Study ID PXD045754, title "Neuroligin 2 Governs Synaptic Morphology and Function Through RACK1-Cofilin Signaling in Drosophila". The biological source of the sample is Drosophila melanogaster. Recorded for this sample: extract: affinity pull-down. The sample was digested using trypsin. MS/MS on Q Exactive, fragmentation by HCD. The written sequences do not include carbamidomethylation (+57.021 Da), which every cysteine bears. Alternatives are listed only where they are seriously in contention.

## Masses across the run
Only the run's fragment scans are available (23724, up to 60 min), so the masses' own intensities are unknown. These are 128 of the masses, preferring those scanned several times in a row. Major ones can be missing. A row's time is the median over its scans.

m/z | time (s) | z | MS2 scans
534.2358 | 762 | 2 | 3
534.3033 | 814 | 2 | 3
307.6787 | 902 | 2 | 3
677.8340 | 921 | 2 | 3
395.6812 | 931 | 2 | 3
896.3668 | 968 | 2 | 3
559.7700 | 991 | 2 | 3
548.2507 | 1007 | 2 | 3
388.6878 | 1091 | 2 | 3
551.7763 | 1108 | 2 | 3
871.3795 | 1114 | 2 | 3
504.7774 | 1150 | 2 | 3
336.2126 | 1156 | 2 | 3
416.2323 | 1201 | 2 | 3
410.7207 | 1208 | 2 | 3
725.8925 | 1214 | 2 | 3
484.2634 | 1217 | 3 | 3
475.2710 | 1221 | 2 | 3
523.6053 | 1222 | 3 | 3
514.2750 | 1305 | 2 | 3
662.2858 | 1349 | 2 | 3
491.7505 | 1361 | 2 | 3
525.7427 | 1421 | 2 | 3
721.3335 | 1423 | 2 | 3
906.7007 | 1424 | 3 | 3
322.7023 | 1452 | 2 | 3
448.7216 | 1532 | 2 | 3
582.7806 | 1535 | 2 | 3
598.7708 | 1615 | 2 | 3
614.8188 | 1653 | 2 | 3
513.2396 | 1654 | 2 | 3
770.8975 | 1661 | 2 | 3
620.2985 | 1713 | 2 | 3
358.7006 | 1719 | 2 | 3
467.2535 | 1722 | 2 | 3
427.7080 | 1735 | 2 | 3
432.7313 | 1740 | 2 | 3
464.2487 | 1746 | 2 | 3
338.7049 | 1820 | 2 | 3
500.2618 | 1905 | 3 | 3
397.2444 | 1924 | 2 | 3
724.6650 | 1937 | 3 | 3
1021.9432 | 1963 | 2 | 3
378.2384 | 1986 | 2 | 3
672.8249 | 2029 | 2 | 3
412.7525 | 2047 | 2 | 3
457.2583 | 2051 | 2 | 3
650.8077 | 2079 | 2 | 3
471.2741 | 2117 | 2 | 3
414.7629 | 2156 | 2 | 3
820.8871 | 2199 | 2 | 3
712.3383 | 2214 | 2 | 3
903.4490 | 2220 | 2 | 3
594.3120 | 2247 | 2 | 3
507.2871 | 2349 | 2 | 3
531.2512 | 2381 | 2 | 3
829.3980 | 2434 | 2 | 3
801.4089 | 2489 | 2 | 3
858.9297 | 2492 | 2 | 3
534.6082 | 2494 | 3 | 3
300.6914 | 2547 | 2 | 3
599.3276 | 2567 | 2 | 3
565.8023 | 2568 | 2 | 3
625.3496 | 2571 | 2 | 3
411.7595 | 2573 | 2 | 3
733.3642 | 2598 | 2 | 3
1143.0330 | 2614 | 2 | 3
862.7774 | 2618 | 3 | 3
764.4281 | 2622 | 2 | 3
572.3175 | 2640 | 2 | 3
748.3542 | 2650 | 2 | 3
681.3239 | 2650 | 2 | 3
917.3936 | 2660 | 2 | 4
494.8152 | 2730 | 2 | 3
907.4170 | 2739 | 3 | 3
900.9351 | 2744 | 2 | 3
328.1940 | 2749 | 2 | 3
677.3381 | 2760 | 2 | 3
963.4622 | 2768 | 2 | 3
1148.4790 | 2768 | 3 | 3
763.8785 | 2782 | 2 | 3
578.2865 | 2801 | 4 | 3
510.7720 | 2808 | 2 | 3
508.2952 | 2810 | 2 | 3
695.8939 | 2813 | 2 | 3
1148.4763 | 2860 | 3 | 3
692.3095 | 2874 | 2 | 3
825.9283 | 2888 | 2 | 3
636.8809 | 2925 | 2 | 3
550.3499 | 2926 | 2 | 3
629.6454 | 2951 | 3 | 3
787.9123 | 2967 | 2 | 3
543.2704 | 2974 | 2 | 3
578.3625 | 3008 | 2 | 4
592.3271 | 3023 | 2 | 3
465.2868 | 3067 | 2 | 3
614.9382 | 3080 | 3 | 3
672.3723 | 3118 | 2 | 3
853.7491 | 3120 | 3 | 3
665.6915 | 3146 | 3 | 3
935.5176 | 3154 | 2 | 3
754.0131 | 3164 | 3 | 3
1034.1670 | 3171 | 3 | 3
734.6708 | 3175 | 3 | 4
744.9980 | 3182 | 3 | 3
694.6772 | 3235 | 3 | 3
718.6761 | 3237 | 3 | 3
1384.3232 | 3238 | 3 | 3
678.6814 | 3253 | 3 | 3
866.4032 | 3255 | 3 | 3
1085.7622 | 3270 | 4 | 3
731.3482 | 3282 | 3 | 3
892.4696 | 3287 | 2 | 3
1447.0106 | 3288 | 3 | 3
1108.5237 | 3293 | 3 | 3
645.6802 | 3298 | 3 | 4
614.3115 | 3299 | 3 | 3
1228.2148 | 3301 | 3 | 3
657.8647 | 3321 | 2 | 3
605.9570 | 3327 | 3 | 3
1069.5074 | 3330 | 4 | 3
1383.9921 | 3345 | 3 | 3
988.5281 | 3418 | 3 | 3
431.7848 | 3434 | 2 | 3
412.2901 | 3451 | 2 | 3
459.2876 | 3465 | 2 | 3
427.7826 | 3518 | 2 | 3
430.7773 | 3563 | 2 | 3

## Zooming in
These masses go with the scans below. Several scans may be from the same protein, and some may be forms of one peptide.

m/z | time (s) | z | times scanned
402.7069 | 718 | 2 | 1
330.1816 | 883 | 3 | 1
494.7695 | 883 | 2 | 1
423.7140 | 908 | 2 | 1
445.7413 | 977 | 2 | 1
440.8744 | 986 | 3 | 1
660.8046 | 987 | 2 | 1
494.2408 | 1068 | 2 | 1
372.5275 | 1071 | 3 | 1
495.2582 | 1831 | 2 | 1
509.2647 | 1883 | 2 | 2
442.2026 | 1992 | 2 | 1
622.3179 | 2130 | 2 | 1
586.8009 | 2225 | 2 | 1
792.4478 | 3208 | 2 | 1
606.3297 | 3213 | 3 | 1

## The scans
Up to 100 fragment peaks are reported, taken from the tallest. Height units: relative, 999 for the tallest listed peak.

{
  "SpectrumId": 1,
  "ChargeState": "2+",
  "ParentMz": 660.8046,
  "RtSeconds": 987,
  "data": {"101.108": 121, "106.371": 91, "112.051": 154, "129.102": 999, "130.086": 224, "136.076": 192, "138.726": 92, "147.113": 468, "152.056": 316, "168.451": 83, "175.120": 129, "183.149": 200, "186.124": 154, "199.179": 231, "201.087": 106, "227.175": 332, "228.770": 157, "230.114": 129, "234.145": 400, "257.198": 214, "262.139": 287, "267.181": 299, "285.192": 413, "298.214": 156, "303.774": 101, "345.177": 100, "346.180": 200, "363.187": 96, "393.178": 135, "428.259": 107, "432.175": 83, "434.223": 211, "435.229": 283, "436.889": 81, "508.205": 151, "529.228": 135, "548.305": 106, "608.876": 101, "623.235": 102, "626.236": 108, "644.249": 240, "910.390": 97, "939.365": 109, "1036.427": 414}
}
Proposed peptide: KGVPSTQDDMDK (probable)
Source protein: LD30155p (lost, Q9VN21)
Interpreted peaks:
147.113  y1
262.139  y2
393.178  y3
508.205  y4
623.235  y5
939.365  y8
1036.427  y9
186.124  b2
285.192  b3
129.102  y1-H2O
130.086  y1-NH3
267.181  b3-H2O
101.108  a1
257.198  a3
432.175  int(STQD)
529.228  int(PSTQD)
644.249  int(PSTQDD)

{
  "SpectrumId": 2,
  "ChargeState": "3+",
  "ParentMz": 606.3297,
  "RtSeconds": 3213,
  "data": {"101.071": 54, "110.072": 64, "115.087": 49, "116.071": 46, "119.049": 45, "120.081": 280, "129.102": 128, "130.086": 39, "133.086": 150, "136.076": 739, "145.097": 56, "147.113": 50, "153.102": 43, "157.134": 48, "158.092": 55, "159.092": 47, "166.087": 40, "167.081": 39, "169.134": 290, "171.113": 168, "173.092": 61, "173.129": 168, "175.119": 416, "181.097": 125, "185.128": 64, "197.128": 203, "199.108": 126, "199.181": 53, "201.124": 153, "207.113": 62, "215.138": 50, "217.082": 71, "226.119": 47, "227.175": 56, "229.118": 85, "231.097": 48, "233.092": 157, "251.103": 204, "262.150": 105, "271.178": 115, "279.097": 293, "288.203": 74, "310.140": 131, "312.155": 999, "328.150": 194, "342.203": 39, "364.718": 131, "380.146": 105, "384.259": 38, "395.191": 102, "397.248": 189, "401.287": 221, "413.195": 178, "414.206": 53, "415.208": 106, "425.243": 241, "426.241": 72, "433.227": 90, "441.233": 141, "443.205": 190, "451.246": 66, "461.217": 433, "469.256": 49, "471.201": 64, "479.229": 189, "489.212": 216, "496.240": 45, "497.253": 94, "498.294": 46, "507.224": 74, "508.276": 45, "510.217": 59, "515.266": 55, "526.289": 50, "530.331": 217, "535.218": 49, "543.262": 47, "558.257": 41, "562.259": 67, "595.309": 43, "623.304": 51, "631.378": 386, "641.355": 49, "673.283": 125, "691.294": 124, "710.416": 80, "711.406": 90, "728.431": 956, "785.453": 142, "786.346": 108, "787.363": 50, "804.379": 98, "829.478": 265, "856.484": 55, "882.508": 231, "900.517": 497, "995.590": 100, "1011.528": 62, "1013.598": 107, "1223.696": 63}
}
Proposed peptide: YDTPVDIIATPTEIIR (confident)
Source protein: LD30155p (lost, Q9VN21)
Interpreted peaks:
175.119  y1
288.203  y2
401.287  y3
530.331  y4
631.378  y5
728.431  y6
364.718  y6++
829.478  y7
900.517  y8
1013.598  y9
279.097  b2
380.146  b3
691.294  b6
804.379  b7
158.092  y1-NH3
271.178  y2-NH3
384.259  y3-NH3
710.416  y6-H2O
711.406  y6-NH3
882.508  y8-H2O
995.590  y9-H2O
498.294  y9-H2O++
1223.696  y11-H2O
558.257  b5-H2O
673.283  b6-H2O
251.103  a2
145.097  int(AT-CO)
157.134  int(IA-CO)
169.134  int(PV-CO)
171.113  int(TP-CO)
173.092  int(AT)
181.097  int(TP-H2O)
185.128  int(IA)
197.128  int(PV)
199.108  int(TP)
199.181  int(II-CO)
201.124  int(DI-CO)
217.082  int(DT)
227.175  int(II)
229.118  int(DI)
231.097  int(TE)
310.140  int(PTE-H2O)
312.155  int(PVD)
328.150  int(PTE)
342.203  int(DII)
441.233  int(PTEI)
136.076  Imm-Y

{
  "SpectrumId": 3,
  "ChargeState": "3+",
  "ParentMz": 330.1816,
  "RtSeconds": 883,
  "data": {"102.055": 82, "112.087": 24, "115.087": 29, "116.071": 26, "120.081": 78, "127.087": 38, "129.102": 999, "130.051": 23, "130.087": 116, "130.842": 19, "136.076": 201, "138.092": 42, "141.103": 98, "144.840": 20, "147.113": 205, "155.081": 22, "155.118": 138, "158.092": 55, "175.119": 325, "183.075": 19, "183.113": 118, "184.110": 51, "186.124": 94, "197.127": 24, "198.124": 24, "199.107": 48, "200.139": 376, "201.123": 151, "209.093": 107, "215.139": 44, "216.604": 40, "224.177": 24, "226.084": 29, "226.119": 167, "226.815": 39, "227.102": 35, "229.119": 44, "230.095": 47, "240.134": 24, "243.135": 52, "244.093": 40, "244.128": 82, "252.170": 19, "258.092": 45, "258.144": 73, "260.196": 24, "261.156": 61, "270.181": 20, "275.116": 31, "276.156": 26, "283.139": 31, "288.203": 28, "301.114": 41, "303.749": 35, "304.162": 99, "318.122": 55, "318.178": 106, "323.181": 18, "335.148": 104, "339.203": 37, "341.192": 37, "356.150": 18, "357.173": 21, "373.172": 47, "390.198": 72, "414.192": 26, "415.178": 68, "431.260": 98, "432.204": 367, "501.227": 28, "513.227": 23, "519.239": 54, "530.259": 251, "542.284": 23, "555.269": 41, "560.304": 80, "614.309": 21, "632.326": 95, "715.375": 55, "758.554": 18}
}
Proposed peptide: IDKLENEK (probable)
Source protein: Dodeca-satellite-binding protein 1, isoform A (Dp1, Q7KN75)
Interpreted peaks:
147.113  y1
276.156  y2
390.198  y3
519.239  y4
632.326  y5
229.119  b2
129.102  y1-H2O
130.087  y1-NH3
258.144  y2-H2O
373.172  y3-NH3
501.227  y4-H2O
614.309  y5-H2O
339.203  b3-H2O
201.123  a2
102.055  Imm-E

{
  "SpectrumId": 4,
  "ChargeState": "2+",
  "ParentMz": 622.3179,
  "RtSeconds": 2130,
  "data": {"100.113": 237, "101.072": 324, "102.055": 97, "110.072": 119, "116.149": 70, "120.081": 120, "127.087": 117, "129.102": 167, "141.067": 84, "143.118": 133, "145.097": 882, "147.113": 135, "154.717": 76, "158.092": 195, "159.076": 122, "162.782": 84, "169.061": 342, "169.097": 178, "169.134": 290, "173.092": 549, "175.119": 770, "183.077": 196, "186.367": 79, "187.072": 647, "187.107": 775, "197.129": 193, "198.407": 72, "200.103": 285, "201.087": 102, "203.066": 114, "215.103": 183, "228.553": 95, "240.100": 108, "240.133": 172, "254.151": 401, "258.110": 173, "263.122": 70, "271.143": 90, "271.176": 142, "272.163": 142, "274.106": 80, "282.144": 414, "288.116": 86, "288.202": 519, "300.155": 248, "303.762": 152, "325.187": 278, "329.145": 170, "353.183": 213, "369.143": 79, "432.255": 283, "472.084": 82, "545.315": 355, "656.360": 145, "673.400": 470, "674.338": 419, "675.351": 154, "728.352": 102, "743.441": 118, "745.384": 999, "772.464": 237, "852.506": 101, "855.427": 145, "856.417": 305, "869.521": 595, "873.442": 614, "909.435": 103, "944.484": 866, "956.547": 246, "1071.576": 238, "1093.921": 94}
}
Proposed peptide: EGIAQAEQEIR (confident)
Source protein: Dodeca-satellite-binding protein 1, isoform A (Dp1, Q7KN75)
Interpreted peaks:
175.119  y1
288.202  y2
745.384  y6
873.442  y7
944.484  y8
187.072  b2
300.155  b3
158.092  y1-NH3
271.176  y2-NH3
728.352  y6-NH3
855.427  y7-H2O
856.417  y7-NH3
169.061  b2-H2O
282.144  b3-H2O
353.183  b4-H2O
102.055  a1
159.076  a2
272.163  a3
183.077  int(AE-H2O)
200.103  int(AQ)
201.087  int(AE)
240.100  int(EQ-H2O)
258.110  int(EQ)
271.143  int(AQA)
329.145  int(QAE)
101.072  Imm-Q
Probably mixed in: TADSPVQISAVR (2+), giving b2 173.092, y4 432.255, y6 673.400, y7 772.464, y8 869.521, y9 956.547, y10 1071.576

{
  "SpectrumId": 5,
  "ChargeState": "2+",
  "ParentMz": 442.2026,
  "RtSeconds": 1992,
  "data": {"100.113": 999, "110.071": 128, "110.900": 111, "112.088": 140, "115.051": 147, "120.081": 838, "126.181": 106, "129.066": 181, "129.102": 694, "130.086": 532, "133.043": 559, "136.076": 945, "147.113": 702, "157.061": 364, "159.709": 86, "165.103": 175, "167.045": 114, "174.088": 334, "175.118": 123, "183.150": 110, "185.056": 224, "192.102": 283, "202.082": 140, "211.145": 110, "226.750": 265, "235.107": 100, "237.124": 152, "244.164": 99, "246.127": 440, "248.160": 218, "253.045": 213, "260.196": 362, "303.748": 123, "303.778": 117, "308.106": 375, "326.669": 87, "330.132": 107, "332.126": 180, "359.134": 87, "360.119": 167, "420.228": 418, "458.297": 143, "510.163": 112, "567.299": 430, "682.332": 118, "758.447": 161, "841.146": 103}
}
Proposed peptide: NSDFCIK (confident)
Source protein: LD30155p (lost, Q9VN21)
Interpreted peaks:
147.113  y1
260.196  y2
420.228  y3
567.299  y4
682.332  y5
202.082  b2
129.102  y1-H2O
130.086  y1-NH3
185.056  b2-NH3
174.088  a2
510.163  int(SDFC)
120.081  Imm-F
133.043  Imm-C(cam)

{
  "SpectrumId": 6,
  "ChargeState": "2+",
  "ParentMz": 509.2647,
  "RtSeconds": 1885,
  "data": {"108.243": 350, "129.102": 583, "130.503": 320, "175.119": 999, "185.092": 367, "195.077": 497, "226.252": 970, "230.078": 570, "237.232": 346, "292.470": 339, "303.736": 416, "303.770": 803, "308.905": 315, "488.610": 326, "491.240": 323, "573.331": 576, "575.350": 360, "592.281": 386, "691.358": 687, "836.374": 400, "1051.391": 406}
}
Proposed peptide: no peptide assigned

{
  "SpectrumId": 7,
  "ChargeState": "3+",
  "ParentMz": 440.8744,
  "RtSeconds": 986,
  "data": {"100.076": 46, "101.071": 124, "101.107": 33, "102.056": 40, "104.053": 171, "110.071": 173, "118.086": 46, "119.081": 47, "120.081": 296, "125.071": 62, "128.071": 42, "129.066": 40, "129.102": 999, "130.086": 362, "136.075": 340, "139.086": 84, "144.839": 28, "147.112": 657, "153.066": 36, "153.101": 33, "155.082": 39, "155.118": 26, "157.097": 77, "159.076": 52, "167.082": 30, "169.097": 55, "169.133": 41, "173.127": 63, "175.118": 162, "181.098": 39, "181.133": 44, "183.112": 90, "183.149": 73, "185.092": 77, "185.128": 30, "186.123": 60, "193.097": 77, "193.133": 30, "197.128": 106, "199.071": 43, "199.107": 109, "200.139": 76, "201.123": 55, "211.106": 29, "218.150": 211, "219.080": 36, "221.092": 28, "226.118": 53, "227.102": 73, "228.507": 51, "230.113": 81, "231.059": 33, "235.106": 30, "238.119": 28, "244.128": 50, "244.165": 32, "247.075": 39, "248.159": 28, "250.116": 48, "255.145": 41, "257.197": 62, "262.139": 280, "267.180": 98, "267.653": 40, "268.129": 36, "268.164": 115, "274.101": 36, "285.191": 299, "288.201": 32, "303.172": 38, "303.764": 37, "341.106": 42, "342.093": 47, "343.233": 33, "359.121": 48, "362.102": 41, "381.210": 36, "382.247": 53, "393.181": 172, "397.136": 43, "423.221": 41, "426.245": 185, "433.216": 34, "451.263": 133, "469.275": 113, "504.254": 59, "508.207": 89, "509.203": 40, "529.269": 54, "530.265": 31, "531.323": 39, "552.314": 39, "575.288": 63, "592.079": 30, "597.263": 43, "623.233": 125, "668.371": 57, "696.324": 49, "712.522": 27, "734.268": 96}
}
Same neutral mass as scan 1, in a different charge state and at about the same time. Recurring here: that scan's b2, b3, y1, y2, y3, y4 and y5.
Proposed peptide: KGVPSTQDDMDK (confident)
Source protein: LD30155p (lost, Q9VN21)
Interpreted peaks:
147.112  y1
262.139  y2
393.181  y3
508.207  y4
623.233  y5
186.123  b2
285.191  b3
382.247  b4
469.275  b5
129.102  y1-H2O
130.086  y1-NH3
244.128  y2-H2O
734.268  y6-NH3
169.097  b2-NH3
267.180  b3-H2O
268.164  b3-NH3
183.112  b4-NH3++
451.263  b5-H2O
552.314  b6-H2O
101.107  a1
257.197  a3
359.121  int(QDD)
362.102  int(DDM)
101.071  Imm-Q
104.053  Imm-M

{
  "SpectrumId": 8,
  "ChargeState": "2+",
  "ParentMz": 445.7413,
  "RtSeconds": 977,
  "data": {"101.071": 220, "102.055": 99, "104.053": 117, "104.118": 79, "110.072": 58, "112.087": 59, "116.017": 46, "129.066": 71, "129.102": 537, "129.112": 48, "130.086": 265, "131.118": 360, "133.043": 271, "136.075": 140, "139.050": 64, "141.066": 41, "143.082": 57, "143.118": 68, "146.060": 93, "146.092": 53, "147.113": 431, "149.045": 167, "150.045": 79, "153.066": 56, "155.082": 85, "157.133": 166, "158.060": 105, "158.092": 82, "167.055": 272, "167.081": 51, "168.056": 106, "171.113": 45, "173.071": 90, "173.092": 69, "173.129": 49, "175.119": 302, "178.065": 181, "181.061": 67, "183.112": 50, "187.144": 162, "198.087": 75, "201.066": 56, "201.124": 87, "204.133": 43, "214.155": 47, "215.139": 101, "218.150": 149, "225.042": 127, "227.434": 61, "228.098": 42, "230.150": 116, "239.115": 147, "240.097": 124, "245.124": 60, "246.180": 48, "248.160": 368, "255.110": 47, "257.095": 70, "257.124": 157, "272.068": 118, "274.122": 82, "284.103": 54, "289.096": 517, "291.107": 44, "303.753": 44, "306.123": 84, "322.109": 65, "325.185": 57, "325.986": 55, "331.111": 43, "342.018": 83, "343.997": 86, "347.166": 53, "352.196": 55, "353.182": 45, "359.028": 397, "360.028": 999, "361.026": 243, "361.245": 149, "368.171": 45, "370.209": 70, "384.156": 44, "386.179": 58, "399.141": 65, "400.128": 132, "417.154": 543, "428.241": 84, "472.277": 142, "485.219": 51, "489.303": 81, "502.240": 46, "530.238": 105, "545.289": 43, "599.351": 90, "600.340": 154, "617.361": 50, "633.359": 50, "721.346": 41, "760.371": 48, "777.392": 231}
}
Proposed peptide: ICQQITK (confident)
Source protein: Dodeca-satellite-binding protein 1, isoform A (Dp1, Q7KN75)
Interpreted peaks:
147.113  y1
248.160  y2
361.245  y3
489.303  y4
617.361  y5
777.392  y6
274.122  b2
530.238  b4
129.102  y1-H2O
130.086  y1-NH3
230.150  y2-H2O
472.277  y4-NH3
599.351  y5-H2O
600.340  y5-NH3
760.371  y6-NH3
502.240  a4
101.071  Imm-Q
133.043  Imm-C(cam)

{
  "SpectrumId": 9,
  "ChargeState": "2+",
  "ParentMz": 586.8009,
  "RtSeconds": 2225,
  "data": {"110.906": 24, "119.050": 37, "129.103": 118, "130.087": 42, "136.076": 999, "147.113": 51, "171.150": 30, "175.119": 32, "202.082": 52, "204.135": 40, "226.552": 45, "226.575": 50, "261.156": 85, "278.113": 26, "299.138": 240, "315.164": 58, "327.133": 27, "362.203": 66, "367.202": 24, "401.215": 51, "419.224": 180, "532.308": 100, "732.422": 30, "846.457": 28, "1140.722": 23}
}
Proposed peptide: YYNSIIGTGGK (confident)
Source protein: Dodeca-satellite-binding protein 1, isoform A (Dp1, Q7KN75)
Interpreted peaks:
147.113  y1
204.135  y2
261.156  y3
362.203  y4
419.224  y5
532.308  y6
732.422  y8
846.457  y9
327.133  b2
129.103  y1-H2O
130.087  y1-NH3
401.215  y5-H2O
299.138  a2
202.082  int(NS)
278.113  int(YN)
315.164  int(NSI)
136.076  Imm-Y

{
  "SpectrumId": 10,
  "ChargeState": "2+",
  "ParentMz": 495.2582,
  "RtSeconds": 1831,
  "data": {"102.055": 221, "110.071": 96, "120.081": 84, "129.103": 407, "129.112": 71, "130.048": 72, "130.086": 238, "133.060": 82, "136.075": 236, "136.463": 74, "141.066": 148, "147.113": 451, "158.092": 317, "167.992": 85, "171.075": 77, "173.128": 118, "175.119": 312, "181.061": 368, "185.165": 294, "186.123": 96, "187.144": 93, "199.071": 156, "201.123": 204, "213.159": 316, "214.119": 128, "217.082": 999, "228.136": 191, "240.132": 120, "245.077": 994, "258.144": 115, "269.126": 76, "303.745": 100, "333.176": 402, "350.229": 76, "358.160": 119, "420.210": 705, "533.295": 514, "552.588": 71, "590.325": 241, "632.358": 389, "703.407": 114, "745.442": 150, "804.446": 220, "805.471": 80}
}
Proposed peptide: DEIVISGEK (probable)
Source protein: Dodeca-satellite-binding protein 1, isoform A (Dp1, Q7KN75)
Interpreted peaks:
147.113  y1
333.176  y3
420.210  y4
533.295  y5
632.358  y6
745.442  y7
245.077  b2
358.160  b3
129.103  y1-H2O
130.086  y1-NH3
258.144  y2-H2O
217.082  a2
173.128  int(IS-CO)
185.165  int(IV-CO)
201.123  int(IS)
213.159  int(IV)
102.055  Imm-E

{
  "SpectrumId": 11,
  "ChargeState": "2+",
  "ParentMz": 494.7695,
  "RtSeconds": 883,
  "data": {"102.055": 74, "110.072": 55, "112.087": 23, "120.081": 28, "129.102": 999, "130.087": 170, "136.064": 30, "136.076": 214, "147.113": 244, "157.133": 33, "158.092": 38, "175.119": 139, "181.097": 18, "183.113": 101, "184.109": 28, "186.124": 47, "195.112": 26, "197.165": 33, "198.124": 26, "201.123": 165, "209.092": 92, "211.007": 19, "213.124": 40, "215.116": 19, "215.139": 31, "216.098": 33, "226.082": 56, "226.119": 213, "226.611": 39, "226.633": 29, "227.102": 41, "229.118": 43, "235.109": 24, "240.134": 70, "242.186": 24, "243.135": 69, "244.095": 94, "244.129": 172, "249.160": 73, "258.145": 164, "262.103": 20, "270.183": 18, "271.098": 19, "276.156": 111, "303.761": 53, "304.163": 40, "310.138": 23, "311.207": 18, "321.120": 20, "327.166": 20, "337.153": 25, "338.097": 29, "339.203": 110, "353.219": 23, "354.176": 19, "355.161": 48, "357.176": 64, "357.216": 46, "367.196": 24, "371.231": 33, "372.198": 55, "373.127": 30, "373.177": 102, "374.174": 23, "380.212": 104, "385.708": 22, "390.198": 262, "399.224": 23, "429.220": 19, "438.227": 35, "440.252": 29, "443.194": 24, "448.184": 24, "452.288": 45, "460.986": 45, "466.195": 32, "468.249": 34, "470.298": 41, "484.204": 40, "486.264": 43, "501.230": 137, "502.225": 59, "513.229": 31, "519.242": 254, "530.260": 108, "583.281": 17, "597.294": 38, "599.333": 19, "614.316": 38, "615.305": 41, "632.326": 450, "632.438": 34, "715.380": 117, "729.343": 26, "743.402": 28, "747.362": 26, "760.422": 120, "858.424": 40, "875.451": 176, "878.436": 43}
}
Same neutral mass as scan 3, in a different charge state and at about the same time. Recurring here: that scan's b2, y1, y2, y3, y4 and y5.
Proposed peptide: IDKLENEK (confident)
Source protein: Dodeca-satellite-binding protein 1, isoform A (Dp1, Q7KN75)
Interpreted peaks:
147.113  y1
276.156  y2
390.198  y3
519.242  y4
632.326  y5
760.422  y6
875.451  y7
438.227  y7++
229.118  b2
357.216  b3
470.298  b4
129.102  y1-H2O
130.087  y1-NH3
258.145  y2-H2O
501.230  y4-H2O
614.316  y5-H2O
615.305  y5-NH3
372.198  y6-NH3++
858.424  y7-NH3
429.220  y7-H2O++
339.203  b3-H2O
452.288  b4-H2O
201.123  a2
353.219  int(KLE-H2O)
357.176  int(LEN)
371.231  int(KLE)
102.055  Imm-E

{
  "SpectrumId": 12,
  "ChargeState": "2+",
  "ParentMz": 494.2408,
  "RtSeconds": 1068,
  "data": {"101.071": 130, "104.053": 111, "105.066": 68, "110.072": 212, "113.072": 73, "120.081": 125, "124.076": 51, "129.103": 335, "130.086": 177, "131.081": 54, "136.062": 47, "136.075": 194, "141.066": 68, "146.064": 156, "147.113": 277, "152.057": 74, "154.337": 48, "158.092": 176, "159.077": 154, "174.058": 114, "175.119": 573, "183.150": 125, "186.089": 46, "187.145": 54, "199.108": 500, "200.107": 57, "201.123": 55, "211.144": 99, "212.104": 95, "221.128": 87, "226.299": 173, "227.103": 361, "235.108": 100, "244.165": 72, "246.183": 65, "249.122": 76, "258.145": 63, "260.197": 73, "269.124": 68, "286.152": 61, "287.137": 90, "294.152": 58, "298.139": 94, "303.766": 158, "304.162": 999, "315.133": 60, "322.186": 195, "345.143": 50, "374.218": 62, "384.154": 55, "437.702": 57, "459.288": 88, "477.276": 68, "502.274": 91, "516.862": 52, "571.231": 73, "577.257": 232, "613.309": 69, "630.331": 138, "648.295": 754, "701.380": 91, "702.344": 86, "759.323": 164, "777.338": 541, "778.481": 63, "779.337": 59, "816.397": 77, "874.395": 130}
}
Proposed peptide: LPEAGTDER (confident)
Source protein: LD30155p (lost, Q9VN21)
Interpreted peaks:
175.119  y1
304.162  y2
577.257  y5
648.295  y6
777.338  y7
874.395  y8
437.702  y8++
211.144  b2
158.092  y1-NH3
286.152  y2-H2O
287.137  y2-NH3
759.323  y7-H2O
183.150  a2
298.139  int(PEA)
345.143  int(AGTD)

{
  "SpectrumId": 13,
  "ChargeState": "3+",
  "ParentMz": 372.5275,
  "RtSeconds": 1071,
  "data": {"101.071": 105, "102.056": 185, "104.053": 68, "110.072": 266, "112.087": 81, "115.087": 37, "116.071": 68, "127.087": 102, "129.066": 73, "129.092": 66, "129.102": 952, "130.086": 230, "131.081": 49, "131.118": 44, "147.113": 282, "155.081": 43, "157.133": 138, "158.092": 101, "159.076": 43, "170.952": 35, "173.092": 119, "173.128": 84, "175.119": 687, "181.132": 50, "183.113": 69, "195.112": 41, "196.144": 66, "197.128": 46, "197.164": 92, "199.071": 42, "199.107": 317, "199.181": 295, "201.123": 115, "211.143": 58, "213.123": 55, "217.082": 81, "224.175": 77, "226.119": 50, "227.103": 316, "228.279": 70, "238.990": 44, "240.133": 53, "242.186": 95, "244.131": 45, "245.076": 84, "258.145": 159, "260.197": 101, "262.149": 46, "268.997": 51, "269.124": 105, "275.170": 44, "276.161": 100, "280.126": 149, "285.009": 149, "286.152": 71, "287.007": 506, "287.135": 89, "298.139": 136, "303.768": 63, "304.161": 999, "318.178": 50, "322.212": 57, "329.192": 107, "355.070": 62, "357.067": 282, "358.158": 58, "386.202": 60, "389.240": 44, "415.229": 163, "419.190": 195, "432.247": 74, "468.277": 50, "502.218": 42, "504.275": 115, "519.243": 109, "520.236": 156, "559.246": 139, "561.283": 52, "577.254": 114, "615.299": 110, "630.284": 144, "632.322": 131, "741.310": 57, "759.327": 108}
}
Against scan 12, the neutral mass is about 128.09 Da heavier. The peaks in common include that scan's y1, y2 and y5.
Proposed peptide: KLPEAGTDER (confident)
Source protein: LD30155p (lost, Q9VN21)
Interpreted peaks:
175.119  y1
304.161  y2
419.190  y3
520.236  y4
577.254  y5
242.186  b2
468.277  b4
158.092  y1-NH3
286.152  y2-H2O
287.135  y2-NH3
502.218  y4-H2O
559.246  y5-H2O
280.126  y5-H2O++
630.284  y6-H2O
759.327  y7-H2O
224.175  b2-H2O
322.212  b3-NH3
298.139  int(PEA)
102.056  Imm-E
112.087  Imm-R-NH3

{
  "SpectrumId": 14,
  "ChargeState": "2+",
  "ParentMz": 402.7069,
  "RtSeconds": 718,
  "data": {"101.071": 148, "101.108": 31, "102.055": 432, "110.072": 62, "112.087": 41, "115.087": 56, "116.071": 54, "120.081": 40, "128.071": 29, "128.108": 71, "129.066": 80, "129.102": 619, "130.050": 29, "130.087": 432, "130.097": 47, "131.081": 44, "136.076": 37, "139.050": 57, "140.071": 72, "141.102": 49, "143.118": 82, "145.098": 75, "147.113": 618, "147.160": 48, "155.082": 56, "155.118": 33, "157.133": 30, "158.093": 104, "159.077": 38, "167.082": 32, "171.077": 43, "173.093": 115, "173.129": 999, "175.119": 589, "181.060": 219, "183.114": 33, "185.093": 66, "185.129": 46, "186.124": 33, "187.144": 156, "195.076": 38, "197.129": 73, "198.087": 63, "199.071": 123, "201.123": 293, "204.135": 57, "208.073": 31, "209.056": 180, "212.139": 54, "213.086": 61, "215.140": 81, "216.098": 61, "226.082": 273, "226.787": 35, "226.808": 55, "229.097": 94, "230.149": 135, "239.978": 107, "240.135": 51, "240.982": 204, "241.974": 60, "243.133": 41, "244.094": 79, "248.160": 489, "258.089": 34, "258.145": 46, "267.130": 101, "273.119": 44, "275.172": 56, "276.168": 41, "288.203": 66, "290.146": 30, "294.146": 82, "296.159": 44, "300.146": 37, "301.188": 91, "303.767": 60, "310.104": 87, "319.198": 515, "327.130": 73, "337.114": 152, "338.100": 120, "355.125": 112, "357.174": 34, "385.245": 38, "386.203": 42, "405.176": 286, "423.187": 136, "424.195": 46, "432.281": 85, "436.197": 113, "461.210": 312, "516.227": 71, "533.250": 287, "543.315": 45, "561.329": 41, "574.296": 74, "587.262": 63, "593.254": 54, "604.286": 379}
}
Proposed peptide: TVAPCTR (confident)
Source protein: RH59033p (Marc, Q8SXE5)
Interpreted peaks:
175.119  y1
276.168  y2
436.197  y3
533.250  y4
267.130  y4++
604.286  y5
201.123  b2
158.093  y1-NH3
516.227  y4-NH3
587.262  y5-NH3
183.114  b2-H2O
173.129  a2
112.087  Imm-R-NH3

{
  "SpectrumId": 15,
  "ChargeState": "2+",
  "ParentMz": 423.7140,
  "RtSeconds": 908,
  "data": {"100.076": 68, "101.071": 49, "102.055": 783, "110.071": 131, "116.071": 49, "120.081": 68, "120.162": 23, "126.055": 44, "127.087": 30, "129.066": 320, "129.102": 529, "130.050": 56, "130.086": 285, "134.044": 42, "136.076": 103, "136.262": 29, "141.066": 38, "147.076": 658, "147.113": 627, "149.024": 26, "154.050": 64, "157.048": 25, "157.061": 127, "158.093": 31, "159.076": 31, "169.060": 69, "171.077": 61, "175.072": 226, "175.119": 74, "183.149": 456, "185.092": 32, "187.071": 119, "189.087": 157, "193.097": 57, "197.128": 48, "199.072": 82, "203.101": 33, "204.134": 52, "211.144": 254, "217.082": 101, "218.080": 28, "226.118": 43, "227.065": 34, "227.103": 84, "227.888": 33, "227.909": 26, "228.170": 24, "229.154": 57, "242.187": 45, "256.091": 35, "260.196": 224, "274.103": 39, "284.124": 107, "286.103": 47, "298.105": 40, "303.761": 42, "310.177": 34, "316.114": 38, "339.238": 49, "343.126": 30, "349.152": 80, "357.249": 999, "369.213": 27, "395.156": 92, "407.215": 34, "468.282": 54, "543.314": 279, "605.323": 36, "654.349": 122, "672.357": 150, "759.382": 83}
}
Proposed peptide: SSEGEPLK (confident)
Source protein: RH59033p (Marc, Q8SXE5)
Interpreted peaks:
147.113  y1
260.196  y2
357.249  y3
543.314  y5
672.357  y6
759.382  y7
175.072  b2
129.102  y1-H2O
130.086  y1-NH3
242.187  y2-H2O
339.238  y3-H2O
468.282  y4-H2O
654.349  y6-H2O
157.061  b2-H2O
286.103  b3-H2O
343.126  b4-H2O
147.076  a2
159.076  int(EG-CO)
169.060  int(EG-H2O)
183.149  int(PL-CO)
187.071  int(EG)
189.087  int(SE-CO)
199.072  int(SE-H2O)
211.144  int(PL)
217.082  int(SE)
227.103  int(EP)
256.091  int(SEG-H2O)
274.103  int(SEG)
284.124  int(GEP)
298.105  int(EGE-H2O)
316.114  int(EGE)
102.055  Imm-E

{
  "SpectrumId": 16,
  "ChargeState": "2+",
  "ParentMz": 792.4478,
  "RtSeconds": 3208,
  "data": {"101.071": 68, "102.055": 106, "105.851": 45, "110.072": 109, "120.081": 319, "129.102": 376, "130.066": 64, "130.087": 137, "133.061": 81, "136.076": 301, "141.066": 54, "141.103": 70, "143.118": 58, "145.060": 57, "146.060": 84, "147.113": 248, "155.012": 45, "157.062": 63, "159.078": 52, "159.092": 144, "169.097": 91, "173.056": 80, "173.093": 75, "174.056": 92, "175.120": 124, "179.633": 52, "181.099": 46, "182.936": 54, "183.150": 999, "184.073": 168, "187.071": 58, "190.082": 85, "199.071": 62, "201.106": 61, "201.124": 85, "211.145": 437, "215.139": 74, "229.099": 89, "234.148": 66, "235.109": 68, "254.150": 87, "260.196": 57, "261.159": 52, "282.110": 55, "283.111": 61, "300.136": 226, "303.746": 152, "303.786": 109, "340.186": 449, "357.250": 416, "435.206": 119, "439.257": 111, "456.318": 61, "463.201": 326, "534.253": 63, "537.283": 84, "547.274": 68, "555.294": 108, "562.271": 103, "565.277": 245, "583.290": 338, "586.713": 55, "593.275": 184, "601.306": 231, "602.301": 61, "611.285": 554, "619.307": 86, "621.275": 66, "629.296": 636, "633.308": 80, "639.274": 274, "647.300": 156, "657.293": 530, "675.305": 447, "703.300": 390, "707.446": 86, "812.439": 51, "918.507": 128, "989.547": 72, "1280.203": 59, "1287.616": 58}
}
Proposed peptide: GVPIEVAPMAYVPIK (probable)
Source protein: ribose-5-phosphate isomerase (CG30410, A9UNB7)
Interpreted peaks:
147.113  y1
260.196  y2
357.250  y3
456.318  y4
918.507  y8
989.547  y9
254.150  b3
130.087  y1-NH3
129.102  a2
102.055  Imm-E
136.076  Imm-Y

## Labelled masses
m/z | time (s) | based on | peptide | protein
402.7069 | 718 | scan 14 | TVAPCTR | Marc
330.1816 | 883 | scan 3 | IDKLENEK | Dp1
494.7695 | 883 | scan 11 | IDKLENEK | Dp1
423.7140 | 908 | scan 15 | SSEGEPLK | Marc
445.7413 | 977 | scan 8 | ICQQITK | Dp1
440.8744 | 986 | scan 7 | KGVPSTQDDMDK | lost
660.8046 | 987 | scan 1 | KGVPSTQDDMDK | lost
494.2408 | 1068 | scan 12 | LPEAGTDER | lost
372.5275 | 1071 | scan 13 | KLPEAGTDER | lost
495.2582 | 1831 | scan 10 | DEIVISGEK | Dp1
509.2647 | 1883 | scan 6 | unknown | -
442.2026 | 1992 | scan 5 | NSDFCIK | lost
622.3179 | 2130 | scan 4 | EGIAQAEQEIR | Dp1
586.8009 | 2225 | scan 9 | YYNSIIGTGGK | Dp1
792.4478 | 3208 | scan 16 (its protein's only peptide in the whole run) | GVPIEVAPMAYVPIK | ribose-5-phosphate isomerase (A9UNB7) (rests on one peptide)
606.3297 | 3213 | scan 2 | YDTPVDIIATPTEIIR | lost

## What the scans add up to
- Scans 1, 2, 5, 7, 12 and 13: 5 peptides of LD30155p (lost, Q9VN21). These scans cover residues 222-237, 364-373, 380-386 and 430-441 of its 545 residues.
- Scans 3, 4, 8, 9, 10 and 11: 5 peptides of Dodeca-satellite-binding protein 1, isoform A (Dp1, Q7KN75). These scans cover residues 121-127, 221-231, 284-292, 516-523 and 679-689 of its 1301 residues.
- Scans 14 and 15: 2 peptides of RH59033p (Marc, Q8SXE5). These scans cover residues 275-281 and 295-302 of its 340 residues.